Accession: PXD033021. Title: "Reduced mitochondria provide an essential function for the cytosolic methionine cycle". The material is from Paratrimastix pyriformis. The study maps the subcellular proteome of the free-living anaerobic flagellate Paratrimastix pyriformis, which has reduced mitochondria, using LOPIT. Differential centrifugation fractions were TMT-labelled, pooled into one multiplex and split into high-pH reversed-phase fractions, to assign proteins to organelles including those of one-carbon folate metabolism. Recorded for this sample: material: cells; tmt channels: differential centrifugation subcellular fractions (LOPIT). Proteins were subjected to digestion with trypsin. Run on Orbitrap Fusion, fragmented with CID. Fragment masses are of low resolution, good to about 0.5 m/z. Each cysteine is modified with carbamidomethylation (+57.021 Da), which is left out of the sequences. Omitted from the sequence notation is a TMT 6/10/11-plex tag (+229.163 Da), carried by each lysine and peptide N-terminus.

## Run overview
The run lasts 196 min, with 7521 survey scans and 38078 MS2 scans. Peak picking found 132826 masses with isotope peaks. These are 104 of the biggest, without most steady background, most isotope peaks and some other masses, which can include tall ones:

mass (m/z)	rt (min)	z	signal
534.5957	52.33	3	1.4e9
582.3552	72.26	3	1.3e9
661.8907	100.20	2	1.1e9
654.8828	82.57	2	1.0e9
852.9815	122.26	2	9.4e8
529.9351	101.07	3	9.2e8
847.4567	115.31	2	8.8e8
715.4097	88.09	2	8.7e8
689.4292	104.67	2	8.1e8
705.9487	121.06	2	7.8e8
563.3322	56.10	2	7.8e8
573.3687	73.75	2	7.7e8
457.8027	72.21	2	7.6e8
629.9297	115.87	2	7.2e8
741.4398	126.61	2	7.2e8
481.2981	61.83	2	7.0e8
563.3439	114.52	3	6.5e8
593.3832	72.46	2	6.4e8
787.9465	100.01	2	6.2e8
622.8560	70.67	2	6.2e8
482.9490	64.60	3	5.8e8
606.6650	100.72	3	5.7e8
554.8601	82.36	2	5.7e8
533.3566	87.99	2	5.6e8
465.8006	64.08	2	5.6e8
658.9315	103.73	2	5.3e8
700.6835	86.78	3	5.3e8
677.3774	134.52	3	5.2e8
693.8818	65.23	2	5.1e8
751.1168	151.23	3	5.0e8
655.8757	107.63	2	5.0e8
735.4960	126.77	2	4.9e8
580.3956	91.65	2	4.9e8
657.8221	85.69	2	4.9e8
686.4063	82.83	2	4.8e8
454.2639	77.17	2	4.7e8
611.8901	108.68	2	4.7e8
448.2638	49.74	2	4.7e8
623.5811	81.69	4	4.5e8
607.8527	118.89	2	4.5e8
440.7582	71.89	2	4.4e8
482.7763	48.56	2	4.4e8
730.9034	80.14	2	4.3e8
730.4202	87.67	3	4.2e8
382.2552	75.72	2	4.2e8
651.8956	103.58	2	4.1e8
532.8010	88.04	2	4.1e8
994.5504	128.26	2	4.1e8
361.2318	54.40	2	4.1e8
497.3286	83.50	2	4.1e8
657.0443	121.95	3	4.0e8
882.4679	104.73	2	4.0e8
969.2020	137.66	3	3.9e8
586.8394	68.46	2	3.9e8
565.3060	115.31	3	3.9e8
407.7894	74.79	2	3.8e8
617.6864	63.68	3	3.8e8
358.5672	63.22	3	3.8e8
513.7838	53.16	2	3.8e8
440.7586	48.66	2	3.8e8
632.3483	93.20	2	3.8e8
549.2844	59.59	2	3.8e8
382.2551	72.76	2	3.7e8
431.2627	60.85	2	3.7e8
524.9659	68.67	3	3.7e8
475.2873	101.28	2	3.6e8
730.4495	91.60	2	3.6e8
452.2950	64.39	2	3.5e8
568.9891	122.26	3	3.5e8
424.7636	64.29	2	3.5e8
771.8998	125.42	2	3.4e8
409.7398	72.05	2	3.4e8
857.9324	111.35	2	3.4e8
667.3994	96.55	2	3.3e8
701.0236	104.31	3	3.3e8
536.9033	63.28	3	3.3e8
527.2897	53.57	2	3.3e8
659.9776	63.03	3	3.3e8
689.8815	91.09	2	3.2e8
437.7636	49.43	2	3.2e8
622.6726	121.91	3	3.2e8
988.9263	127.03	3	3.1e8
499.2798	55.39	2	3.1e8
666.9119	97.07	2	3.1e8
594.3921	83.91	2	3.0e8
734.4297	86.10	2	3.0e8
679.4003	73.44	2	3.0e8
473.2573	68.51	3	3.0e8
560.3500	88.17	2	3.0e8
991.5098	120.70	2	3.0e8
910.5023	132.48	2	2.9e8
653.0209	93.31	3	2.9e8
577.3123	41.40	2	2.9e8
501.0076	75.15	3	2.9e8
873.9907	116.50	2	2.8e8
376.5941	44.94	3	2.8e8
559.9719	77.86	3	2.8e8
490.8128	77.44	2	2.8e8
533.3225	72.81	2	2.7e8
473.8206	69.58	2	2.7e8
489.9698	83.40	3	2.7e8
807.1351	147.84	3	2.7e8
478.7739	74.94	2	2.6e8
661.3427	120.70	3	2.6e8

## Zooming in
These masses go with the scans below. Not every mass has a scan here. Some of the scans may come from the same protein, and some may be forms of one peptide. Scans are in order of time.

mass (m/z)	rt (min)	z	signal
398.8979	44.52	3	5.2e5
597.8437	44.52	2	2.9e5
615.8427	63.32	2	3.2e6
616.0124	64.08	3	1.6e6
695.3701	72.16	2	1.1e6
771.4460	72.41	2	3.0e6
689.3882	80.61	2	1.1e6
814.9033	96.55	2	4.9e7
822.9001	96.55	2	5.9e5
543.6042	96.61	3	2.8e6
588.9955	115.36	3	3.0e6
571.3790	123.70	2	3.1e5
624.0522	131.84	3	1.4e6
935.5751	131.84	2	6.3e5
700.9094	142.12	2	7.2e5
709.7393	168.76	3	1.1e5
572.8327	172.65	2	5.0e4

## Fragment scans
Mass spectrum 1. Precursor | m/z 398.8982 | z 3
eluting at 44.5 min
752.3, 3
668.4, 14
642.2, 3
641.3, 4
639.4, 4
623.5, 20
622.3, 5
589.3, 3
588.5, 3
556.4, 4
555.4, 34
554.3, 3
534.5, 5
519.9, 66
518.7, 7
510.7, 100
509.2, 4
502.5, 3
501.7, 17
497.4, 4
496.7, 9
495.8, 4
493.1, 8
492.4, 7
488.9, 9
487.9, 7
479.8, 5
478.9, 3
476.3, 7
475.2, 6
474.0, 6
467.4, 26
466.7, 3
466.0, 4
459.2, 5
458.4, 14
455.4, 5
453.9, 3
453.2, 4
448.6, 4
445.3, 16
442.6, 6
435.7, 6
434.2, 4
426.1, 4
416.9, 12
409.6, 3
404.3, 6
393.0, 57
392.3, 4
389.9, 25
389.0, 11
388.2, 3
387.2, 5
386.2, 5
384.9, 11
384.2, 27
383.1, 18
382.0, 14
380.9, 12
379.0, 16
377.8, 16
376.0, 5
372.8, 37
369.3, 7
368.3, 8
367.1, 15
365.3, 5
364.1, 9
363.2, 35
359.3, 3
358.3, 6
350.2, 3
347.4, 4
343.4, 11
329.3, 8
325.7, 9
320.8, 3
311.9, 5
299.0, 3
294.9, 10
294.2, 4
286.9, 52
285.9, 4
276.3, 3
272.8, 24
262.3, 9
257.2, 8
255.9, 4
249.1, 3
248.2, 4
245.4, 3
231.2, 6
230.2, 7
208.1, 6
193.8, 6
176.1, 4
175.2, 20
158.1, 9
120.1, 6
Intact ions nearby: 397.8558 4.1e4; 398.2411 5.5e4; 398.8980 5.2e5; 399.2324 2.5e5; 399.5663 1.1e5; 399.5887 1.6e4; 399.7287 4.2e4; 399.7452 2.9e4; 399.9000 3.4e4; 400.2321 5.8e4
Match: RGEIFTSR - firm, 99%
Assigned peaks:
m/z 120.1: immonium F
m/z 158.1: y1-NH3
m/z 175.2: y1
m/z 262.3: y2
m/z 286.9: b3 2+
m/z 343.4: b4 2+
m/z 363.2: y3
m/z 364.1: y3 isotope
m/z 393.0: parent-H2O 3+
m/z 416.9: b5 2+
m/z 458.4: b6-H2O 2+
m/z 467.4: b6 2+
m/z 510.7: b7 2+
m/z 555.4: b3-NH3
m/z 556.4: b3-NH3 isotope
m/z 623.5: y5

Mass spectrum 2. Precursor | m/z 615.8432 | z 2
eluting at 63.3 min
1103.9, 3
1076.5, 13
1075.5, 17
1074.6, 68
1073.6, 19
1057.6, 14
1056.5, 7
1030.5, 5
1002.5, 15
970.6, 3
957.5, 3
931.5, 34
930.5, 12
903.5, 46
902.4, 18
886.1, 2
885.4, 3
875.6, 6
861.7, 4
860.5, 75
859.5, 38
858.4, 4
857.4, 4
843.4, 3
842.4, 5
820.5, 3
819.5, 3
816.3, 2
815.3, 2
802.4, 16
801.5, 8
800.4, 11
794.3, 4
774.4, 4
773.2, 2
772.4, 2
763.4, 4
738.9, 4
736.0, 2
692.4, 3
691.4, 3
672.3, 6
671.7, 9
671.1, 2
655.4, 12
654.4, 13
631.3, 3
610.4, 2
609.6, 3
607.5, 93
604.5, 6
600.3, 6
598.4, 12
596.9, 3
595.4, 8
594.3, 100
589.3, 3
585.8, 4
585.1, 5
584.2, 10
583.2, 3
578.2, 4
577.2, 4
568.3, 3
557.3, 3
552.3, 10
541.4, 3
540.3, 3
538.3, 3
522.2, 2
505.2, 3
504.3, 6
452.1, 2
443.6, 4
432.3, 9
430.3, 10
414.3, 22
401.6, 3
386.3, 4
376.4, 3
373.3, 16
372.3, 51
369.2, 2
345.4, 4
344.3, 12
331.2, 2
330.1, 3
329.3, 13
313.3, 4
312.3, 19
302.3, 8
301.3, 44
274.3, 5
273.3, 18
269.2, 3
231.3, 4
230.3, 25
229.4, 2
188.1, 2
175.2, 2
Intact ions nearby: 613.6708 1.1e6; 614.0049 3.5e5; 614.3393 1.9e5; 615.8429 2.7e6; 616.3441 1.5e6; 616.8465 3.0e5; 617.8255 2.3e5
Match: AAPANFTPGR - good, 90%
Assigned peaks:
m/z 175.2: y1
m/z 273.3: a1
m/z 301.3: b1
m/z 329.3: y3
m/z 344.3: a2
m/z 372.3: b2
m/z 373.3: b2 isotope
m/z 430.3: y4
m/z 540.3: b4
m/z 577.2: y5
m/z 654.4: b5
m/z 691.4: y6
m/z 801.5: b6
m/z 842.4: y8-NH3
m/z 843.4: y8-NH3 isotope
m/z 859.5: y8
m/z 885.4: b7-NH3
m/z 902.4: b7
m/z 930.5: y9
m/z 1056.5: b9

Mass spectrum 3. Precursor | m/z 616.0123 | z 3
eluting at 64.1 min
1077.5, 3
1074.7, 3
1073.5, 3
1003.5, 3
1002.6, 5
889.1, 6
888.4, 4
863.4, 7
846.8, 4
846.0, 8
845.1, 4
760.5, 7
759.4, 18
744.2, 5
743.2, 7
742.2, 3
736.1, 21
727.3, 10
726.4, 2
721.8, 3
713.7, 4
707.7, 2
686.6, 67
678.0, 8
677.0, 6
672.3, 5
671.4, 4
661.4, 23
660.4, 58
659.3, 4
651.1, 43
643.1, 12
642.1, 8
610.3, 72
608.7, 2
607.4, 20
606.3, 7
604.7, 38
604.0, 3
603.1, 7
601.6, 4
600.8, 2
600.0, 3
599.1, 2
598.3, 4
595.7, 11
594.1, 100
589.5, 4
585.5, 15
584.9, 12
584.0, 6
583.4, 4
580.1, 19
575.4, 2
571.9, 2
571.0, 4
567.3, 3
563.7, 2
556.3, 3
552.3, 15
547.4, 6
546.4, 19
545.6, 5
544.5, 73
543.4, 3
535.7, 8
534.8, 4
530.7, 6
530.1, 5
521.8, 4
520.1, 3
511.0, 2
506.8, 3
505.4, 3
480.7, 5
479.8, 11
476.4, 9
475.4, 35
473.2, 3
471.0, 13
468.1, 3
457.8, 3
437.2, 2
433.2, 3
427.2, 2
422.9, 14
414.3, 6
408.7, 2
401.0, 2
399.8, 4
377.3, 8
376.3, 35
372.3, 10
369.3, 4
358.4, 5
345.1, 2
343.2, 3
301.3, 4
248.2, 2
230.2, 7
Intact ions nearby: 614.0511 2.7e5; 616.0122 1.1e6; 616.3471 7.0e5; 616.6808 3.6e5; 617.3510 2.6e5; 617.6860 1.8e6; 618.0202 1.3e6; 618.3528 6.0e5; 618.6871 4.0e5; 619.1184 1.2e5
Match: AFTGHTNEVNAVK - firm, 99%
Assigned peaks:
m/z 301.3: b1
m/z 372.3: b5 2+
m/z 376.3: y1
m/z 377.3: y1 isotope
m/z 422.9: b6 2+
m/z 471.0: b7-H2O 2+
m/z 475.4: y2
m/z 476.4: y2 isotope
m/z 479.8: b7 2+
m/z 544.5: b8 2+
m/z 546.4: y3
m/z 547.4: y3 isotope
m/z 552.3: y8 2+
m/z 584.9: b9-H2O 2+
m/z 594.1: b9 2+
m/z 606.3: b4
m/z 610.3: parent-H2O 3+
m/z 651.1: b10 2+
m/z 660.4: y4
m/z 661.4: y4 isotope
m/z 686.6: b11 2+
m/z 727.3: b12-NH3 2+ or b12-H2O 2+
m/z 736.1: b12 2+
m/z 759.4: y5
m/z 760.5: y5 isotope
m/z 1002.6: y7
m/z 1003.5: y7 isotope

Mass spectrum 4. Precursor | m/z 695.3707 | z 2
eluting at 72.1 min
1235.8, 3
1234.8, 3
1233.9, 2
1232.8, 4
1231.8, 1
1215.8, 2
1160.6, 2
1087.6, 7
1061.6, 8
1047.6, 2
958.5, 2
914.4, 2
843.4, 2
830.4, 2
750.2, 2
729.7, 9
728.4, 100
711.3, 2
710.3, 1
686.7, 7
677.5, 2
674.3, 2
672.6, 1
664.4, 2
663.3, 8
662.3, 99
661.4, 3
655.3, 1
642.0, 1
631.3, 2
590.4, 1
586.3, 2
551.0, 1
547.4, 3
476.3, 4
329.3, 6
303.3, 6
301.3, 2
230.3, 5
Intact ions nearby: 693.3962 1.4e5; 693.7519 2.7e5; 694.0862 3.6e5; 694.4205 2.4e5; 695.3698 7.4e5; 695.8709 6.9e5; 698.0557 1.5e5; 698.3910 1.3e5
Match: VFADPAQEQR - firm, 99%
Assigned peaks:
m/z 301.3: a1
m/z 303.3: y2
m/z 329.3: b1
m/z 476.3: b2
m/z 547.4: b3
m/z 662.3: b4
m/z 663.3: b4 isotope
m/z 728.4: y6
m/z 830.4: b6
m/z 914.4: y8
m/z 958.5: b7
m/z 1061.6: y9
m/z 1087.6: b8
m/z 1215.8: b9

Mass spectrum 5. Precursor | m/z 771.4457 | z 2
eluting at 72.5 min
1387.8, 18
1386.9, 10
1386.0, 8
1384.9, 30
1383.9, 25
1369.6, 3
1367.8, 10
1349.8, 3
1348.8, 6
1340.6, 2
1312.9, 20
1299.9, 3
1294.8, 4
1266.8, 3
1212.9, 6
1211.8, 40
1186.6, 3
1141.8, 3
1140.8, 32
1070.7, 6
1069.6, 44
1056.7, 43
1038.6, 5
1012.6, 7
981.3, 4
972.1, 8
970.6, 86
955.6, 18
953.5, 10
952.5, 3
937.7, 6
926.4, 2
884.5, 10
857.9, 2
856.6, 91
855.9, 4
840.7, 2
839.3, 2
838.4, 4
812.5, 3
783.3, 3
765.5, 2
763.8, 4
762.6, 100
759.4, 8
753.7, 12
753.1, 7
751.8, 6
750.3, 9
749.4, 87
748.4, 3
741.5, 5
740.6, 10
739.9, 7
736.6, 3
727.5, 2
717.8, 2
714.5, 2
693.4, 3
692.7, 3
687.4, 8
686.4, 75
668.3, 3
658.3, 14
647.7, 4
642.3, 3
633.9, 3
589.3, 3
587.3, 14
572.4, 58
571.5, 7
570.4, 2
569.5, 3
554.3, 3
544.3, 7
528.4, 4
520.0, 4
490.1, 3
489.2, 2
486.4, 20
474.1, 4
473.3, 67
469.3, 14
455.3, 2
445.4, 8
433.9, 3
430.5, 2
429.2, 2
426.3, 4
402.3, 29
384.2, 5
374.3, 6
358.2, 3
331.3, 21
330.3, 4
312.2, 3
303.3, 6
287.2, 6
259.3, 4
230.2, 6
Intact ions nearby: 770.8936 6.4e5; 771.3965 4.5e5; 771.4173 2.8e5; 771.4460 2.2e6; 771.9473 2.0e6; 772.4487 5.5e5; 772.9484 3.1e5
Match: TAAVNPTATPITR - firm, 99%
Assigned peaks:
m/z 259.3: y2-NH3
m/z 303.3: a1
m/z 331.3: b1
m/z 374.3: a2
m/z 384.2: b2-H2O
m/z 402.3: b2
m/z 445.4: a3
m/z 455.3: b3-H2O
m/z 469.3: y4-NH3
m/z 473.3: b3
m/z 486.4: y4
m/z 544.3: a4
m/z 572.4: b4
m/z 587.3: y5
m/z 658.3: y6 or a5
m/z 686.4: b5
m/z 687.4: b5 isotope
m/z 762.6: parent-H2O 2+
m/z 765.5: b6-H2O
m/z 838.4: y8-H2O
m/z 839.3: y8-H2O isotope
m/z 856.6: y8
m/z 884.5: b7
m/z 937.7: b8-H2O
m/z 952.5: y9-H2O
m/z 953.5: y9-NH3
m/z 955.6: b8
m/z 970.6: y9
m/z 1038.6: b9-H2O
m/z 1056.7: b9
m/z 1069.6: y10
m/z 1070.7: y10 isotope
m/z 1140.8: y11
m/z 1141.8: y11 isotope
m/z 1211.8: y12
m/z 1212.9: y12 isotope
m/z 1266.8: b11
m/z 1367.8: b12

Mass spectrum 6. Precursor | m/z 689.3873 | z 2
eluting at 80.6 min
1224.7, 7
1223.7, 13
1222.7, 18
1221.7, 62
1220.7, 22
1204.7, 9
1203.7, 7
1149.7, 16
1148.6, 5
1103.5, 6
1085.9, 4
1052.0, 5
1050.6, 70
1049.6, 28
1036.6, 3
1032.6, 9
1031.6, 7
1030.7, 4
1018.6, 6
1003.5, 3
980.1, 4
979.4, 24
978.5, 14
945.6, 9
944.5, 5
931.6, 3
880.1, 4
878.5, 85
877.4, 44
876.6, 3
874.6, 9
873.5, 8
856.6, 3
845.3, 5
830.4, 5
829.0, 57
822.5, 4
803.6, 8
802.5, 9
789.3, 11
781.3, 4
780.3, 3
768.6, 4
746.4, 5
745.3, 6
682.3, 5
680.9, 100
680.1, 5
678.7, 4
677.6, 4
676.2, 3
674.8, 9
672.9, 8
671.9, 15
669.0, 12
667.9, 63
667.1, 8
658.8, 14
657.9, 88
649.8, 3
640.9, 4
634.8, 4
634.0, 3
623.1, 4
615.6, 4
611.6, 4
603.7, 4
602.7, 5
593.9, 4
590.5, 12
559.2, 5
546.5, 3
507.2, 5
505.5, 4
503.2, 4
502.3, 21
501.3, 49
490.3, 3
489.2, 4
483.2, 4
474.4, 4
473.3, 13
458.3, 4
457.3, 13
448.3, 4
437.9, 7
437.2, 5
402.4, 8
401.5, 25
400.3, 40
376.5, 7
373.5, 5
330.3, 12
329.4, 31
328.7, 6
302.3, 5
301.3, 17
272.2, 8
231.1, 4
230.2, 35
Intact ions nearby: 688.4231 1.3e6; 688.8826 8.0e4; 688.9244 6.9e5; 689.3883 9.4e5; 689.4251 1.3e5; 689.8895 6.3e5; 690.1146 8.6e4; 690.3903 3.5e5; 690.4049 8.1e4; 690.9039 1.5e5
Match: VATPFGAASATR - firm, 99%
Assigned peaks:
m/z 301.3: a1
m/z 329.4: b1
m/z 400.3: b2
m/z 473.3: a3
m/z 501.3: b3
m/z 502.3: b3 isotope
m/z 802.5: b6
m/z 873.5: b7
m/z 877.4: y9
m/z 944.5: b8
m/z 978.5: y10
m/z 1032.6: y11-NH3
m/z 1049.6: y11
m/z 1203.7: b11

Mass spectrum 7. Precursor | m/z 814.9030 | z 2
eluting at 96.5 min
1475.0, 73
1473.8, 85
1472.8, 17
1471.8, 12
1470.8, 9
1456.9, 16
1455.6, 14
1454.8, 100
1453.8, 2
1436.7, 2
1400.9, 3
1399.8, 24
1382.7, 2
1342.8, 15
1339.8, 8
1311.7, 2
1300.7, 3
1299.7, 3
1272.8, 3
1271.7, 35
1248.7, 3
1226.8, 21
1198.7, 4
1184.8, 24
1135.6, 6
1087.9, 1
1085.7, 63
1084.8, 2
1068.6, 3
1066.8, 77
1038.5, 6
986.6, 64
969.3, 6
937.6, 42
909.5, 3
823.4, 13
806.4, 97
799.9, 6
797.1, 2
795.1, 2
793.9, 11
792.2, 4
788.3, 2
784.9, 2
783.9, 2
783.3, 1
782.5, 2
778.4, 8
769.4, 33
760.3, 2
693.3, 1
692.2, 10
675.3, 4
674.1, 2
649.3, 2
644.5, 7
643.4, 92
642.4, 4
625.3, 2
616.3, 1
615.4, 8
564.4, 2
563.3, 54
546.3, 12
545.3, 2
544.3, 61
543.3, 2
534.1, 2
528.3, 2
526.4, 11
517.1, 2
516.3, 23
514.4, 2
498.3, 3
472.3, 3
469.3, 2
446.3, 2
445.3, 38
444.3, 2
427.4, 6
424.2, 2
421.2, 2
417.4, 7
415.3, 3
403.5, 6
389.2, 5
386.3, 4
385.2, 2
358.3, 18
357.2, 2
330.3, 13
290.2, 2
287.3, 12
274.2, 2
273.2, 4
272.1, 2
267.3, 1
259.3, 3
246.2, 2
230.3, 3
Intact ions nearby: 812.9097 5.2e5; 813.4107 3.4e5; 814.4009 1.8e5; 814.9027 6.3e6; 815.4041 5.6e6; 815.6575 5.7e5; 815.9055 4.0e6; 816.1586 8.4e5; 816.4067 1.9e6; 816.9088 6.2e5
Match: GASVVYMECLDR - firm, 99%
Assigned peaks:
m/z 259.3: a1
m/z 273.2: y2-NH3
m/z 287.3: b1
m/z 290.2: y2
m/z 330.3: a2
m/z 358.3: b2
m/z 385.2: y3-H2O
m/z 386.3: y3-NH3
m/z 417.4: a3
m/z 427.4: b3-H2O
m/z 445.3: b3
m/z 446.3: b3 isotope
m/z 516.3: a4
m/z 526.4: b4-H2O
m/z 543.3: y8 2+
m/z 544.3: b4
m/z 546.3: y4-NH3
m/z 563.3: y4
m/z 564.4: y4 isotope
m/z 615.4: a5
m/z 643.4: b5
m/z 644.5: b5 isotope
m/z 675.3: y5-NH3
m/z 692.2: y5
m/z 693.3: y5 isotope
m/z 823.4: y6
m/z 937.6: b7
m/z 986.6: y7
m/z 1066.8: b8
m/z 1068.6: y8-NH3
m/z 1085.7: y8
m/z 1184.8: y9
m/z 1198.7: a9
m/z 1226.8: b9
m/z 1271.7: y10
m/z 1272.8: y10 isotope
m/z 1339.8: b10
m/z 1342.8: y11
m/z 1436.7: b11-H2O
m/z 1454.8: b11

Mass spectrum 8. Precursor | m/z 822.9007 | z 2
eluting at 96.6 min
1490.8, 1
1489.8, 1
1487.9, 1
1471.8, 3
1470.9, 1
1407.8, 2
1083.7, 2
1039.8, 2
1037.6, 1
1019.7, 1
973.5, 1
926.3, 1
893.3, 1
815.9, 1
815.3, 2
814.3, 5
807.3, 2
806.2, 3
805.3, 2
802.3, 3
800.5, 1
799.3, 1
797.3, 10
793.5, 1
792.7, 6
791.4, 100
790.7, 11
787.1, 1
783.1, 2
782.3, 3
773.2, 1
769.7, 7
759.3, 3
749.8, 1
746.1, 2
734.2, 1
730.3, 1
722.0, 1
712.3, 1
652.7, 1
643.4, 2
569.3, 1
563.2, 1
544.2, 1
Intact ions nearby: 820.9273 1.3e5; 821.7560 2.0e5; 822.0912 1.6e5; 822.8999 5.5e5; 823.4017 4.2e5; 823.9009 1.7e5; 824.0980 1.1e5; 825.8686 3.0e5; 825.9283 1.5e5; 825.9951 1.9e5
Match: GASVVYM[Oxidation]ECLDR - good, 90%
Assigned peaks:
m/z 806.2: b6
m/z 807.3: b6 isotope

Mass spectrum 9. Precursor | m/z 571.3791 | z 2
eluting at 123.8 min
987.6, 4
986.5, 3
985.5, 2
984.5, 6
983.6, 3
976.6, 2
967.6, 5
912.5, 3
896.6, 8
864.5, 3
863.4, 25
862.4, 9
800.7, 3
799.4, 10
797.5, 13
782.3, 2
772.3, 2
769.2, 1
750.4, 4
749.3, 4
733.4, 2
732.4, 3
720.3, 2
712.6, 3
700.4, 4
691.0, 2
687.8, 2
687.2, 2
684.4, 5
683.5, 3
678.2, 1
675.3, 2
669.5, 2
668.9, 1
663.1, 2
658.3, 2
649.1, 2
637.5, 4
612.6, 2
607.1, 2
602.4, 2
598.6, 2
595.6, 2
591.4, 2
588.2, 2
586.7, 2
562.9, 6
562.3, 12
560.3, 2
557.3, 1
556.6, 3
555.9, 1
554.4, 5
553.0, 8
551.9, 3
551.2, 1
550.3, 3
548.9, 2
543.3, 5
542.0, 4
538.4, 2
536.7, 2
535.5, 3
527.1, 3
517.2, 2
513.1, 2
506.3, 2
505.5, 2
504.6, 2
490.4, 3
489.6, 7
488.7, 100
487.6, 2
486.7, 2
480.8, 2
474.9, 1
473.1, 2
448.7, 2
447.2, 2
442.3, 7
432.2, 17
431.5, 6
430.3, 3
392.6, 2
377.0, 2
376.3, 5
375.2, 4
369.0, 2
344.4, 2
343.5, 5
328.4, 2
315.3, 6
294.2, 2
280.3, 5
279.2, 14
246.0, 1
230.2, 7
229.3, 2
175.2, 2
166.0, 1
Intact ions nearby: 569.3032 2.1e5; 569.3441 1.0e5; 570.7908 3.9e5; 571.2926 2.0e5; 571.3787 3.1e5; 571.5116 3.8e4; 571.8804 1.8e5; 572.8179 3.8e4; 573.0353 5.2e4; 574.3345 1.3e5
Match: LVELLVAR - fair, 70%; another sequence or form - speculative, 30%
Assigned peaks:
m/z 175.2: y1
m/z 315.3: a1
m/z 442.3: b2
m/z 543.3: a3
m/z 562.3: parent-H2O 2+
m/z 684.4: b4
m/z 700.4: y6
m/z 797.5: b5
m/z 799.4: y7
m/z 896.6: b6
m/z 967.6: b7

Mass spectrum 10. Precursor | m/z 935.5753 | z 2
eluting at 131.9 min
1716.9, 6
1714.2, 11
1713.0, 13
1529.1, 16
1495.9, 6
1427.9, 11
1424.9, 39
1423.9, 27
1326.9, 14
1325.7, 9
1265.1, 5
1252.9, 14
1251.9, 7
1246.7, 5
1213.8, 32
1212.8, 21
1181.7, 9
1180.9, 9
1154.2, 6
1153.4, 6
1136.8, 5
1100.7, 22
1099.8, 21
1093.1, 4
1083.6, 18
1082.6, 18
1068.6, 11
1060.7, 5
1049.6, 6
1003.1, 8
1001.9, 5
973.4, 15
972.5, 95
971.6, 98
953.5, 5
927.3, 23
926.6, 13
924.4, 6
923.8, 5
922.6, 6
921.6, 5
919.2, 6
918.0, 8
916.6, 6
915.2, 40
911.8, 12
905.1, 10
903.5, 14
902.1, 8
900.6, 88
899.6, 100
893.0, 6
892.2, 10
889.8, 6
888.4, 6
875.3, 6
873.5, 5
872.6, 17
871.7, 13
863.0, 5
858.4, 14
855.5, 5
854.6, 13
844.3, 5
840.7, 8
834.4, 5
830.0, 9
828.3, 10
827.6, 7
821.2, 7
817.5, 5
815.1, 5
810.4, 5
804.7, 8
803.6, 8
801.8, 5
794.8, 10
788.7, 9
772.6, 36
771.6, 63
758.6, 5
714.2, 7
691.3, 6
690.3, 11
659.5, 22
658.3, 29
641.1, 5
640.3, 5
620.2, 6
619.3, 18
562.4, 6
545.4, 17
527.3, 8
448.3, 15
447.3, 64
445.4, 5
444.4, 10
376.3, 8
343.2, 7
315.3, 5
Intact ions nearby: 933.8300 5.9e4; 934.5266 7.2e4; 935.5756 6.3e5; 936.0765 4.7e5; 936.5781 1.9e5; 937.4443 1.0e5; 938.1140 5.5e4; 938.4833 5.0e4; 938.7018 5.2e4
Match: LTTLLQPALAGDAK - firm, 99%
Assigned peaks:
m/z 315.3: a1
m/z 343.2: b1
m/z 376.3: y1
m/z 444.4: b2
m/z 447.3: y2
m/z 448.3: y2 isotope
m/z 527.3: b3-H2O
m/z 545.4: b3
m/z 562.4: y3
m/z 619.3: y4
m/z 620.2: y4 isotope
m/z 640.3: b4-H2O
m/z 658.3: b4
m/z 690.3: y5
m/z 691.3: y5 isotope
m/z 771.6: b5
m/z 772.6: b5 isotope
m/z 803.6: y6
m/z 899.6: b6
m/z 926.6: parent-H2O 2+
m/z 953.5: y8-H2O
m/z 971.6: y8
m/z 1049.6: b8-H2O
m/z 1082.6: y9-NH3
m/z 1099.8: y9
m/z 1180.9: b9
m/z 1212.8: y10
m/z 1251.9: b10
m/z 1325.7: y11
m/z 1423.9: b12

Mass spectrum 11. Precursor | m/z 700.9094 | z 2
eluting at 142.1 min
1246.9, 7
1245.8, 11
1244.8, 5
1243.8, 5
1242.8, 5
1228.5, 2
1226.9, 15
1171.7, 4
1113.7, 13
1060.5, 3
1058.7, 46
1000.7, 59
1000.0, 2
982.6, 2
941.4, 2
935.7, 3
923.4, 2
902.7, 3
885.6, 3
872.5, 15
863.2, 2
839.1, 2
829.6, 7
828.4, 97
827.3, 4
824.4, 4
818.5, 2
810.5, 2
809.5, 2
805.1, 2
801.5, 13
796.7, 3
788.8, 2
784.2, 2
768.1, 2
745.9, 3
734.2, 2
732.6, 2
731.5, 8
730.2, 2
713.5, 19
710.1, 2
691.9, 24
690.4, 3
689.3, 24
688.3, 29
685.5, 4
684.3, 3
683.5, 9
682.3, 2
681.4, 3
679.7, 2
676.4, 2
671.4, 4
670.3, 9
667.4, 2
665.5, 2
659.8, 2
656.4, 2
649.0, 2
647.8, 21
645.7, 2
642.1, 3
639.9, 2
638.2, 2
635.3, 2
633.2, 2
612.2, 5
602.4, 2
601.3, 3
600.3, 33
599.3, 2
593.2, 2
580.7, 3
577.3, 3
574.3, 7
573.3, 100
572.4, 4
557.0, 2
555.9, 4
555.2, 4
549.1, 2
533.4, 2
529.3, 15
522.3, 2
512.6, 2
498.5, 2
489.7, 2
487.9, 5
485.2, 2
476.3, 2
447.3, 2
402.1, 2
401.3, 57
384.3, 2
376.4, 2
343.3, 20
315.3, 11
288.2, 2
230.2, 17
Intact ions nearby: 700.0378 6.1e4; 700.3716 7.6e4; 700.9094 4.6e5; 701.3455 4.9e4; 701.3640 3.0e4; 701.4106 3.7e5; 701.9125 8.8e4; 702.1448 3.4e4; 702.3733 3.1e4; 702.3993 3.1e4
Match: IWALN[Deamidated]GDLLR - firm, 99%
Assigned peaks:
m/z 315.3: a1
m/z 343.3: b1
m/z 401.3: y3
m/z 402.1: y3 isotope
m/z 529.3: b2
m/z 572.4: a3
m/z 573.3: y5
m/z 574.3: y5 isotope
m/z 600.3: b3
m/z 601.3: b3 isotope
m/z 670.3: y6-H2O
m/z 685.5: a4
m/z 688.3: y6
m/z 691.9: parent-H2O 2+
m/z 713.5: b4
m/z 801.5: y7
m/z 828.4: b5
m/z 872.5: y8
m/z 885.6: b6
m/z 982.6: b7-H2O
m/z 1000.7: b7
m/z 1058.7: y9
m/z 1113.7: b8
m/z 1226.9: b9

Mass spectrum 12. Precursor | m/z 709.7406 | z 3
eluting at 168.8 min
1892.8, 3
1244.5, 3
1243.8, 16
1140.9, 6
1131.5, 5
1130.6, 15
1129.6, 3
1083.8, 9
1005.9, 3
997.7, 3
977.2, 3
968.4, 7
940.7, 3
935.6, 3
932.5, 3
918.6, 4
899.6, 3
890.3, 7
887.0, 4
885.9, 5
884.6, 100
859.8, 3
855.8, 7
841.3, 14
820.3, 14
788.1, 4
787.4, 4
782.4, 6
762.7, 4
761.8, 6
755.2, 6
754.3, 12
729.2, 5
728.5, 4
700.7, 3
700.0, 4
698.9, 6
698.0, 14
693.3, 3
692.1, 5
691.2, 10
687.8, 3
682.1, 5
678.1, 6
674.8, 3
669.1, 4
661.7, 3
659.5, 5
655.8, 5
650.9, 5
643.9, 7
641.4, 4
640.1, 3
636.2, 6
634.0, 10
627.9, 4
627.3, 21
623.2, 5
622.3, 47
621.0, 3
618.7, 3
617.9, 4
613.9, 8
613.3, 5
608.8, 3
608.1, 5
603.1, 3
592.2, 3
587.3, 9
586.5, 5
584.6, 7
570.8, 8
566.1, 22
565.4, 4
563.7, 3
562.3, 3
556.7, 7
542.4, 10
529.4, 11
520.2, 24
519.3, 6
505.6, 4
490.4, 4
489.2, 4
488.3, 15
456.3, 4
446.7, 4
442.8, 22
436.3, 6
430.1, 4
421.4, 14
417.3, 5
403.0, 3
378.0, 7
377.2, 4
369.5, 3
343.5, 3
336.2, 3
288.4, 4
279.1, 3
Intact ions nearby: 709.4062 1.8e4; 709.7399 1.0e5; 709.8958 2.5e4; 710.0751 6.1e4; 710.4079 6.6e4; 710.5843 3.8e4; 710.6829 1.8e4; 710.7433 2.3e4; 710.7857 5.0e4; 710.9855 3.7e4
Match: LLGQLSCEIPSIVAELR - firm, 99%
Assigned peaks:
m/z 417.3: y3
m/z 421.4: b6 2+
m/z 442.8: y8 2+
m/z 456.3: b2
m/z 488.3: y4
m/z 489.2: y4 isotope
m/z 566.1: b8 2+
m/z 587.3: y5
m/z 622.3: b9 2+
m/z 641.4: b4
m/z 643.9: y11 2+
m/z 754.3: b5
m/z 755.2: b5 isotope
m/z 787.4: y7
m/z 820.3: b13 2+
m/z 841.3: b6
m/z 884.6: y8
m/z 977.2: b16 2+
m/z 997.7: y9
m/z 1130.6: b8
m/z 1131.5: b8 isotope
m/z 1243.8: b9

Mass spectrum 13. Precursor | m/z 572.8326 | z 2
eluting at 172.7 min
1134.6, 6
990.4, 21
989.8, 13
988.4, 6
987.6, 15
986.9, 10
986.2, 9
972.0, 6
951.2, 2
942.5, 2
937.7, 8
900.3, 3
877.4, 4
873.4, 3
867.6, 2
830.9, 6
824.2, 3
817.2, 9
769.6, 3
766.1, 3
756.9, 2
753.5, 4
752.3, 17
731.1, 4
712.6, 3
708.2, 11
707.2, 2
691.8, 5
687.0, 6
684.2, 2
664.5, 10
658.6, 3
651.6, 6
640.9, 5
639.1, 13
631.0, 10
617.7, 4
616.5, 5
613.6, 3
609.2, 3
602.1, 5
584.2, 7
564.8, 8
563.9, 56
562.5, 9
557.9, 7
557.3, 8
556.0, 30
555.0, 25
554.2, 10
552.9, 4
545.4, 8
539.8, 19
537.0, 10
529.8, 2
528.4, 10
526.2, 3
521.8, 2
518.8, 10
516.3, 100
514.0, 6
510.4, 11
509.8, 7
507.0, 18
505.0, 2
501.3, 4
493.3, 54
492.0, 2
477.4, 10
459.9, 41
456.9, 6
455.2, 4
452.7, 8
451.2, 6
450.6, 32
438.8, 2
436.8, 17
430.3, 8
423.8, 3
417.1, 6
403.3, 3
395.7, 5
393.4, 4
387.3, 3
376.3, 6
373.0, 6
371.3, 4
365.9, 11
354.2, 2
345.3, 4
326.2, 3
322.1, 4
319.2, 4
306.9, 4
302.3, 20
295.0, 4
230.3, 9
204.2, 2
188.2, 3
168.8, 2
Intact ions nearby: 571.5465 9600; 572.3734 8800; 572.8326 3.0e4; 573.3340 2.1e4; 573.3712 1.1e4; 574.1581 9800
Match: unassigned

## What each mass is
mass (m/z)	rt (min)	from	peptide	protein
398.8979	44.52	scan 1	RGEIFTSR	Coagulation factor 5/8 type protein (A0ABQ8UG62)
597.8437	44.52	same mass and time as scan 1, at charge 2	RGEIFTSR	Coagulation factor 5/8 type protein (A0ABQ8UG62)
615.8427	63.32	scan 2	AAPANFTPGR	At4g15545-like C-terminal domain-containing protein (A0ABQ8URG9)
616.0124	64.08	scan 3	AFTGHTNEVNAVK	Transducin family protein / WD-40 repeat family protein (A0ABQ8UMS8)
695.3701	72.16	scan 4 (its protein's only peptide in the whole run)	VFADPAQEQR	Transcription factor (A0ABQ8UYX6) (rests on one peptide)
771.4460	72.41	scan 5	TAAVNPTATPITR	Kinesin-like protein (A0ABQ8UVW2)
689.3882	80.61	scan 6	VATPFGAASATR	At4g15545-like C-terminal domain-containing protein (A0ABQ8URG9)
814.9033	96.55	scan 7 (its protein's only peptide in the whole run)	GASVVYMECLDR	Small nuclear ribonucleoprotein G (A0ABQ8UKH3) (rests on one peptide)
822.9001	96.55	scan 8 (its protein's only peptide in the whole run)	GASVVYM[Oxidation]ECLDR	Small nuclear ribonucleoprotein G (A0ABQ8UKH3) (rests on one peptide)
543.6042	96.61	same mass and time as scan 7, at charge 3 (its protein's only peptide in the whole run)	GASVVYMECLDR	Small nuclear ribonucleoprotein G (A0ABQ8UKH3) (rests on one peptide)
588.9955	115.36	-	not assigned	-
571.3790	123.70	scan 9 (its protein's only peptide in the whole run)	LVELLVAR (uncertain)	Uncharacterized protein (A0ABQ8UNL2), if the peptide is right (rests on one peptide)
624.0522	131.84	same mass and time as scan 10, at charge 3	LTTLLQPALAGDAK	Kinesin-like protein (A0ABQ8UVW2)
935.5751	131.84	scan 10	LTTLLQPALAGDAK	Kinesin-like protein (A0ABQ8UVW2)
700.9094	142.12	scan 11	IWALN[Deamidated]GDLLR	Transducin family protein / WD-40 repeat family protein (A0ABQ8UMS8)
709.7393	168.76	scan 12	LLGQLSCEIPSIVAELR	Coagulation factor 5/8 type protein (A0ABQ8UG62)
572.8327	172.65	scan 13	not assigned	-

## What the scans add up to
- Scans 1 and 12: 2 peptides of Coagulation factor 5/8 type protein (PAPYR_6079, A0ABQ8UG62). These scans cover residues 65-81 and 818-825 of its 987 residues.
- Scans 2 and 6: 2 peptides of At4g15545-like C-terminal domain-containing protein (PAPYR_2769, A0ABQ8URG9). These scans cover residues 153-162 and 182-193 of its 340 residues.
- Scans 3 and 11: 2 peptides of Transducin family protein / WD-40 repeat family protein (PAPYR_3834, A0ABQ8UMS8). These scans cover residues 276-285 and 369-381 of its 538 residues.
- Scans 5 and 10: 2 peptides of Kinesin-like protein (PAPYR_725, A0ABQ8UVW2). These scans cover residues 103-115 and 749-762 of its 806 residues.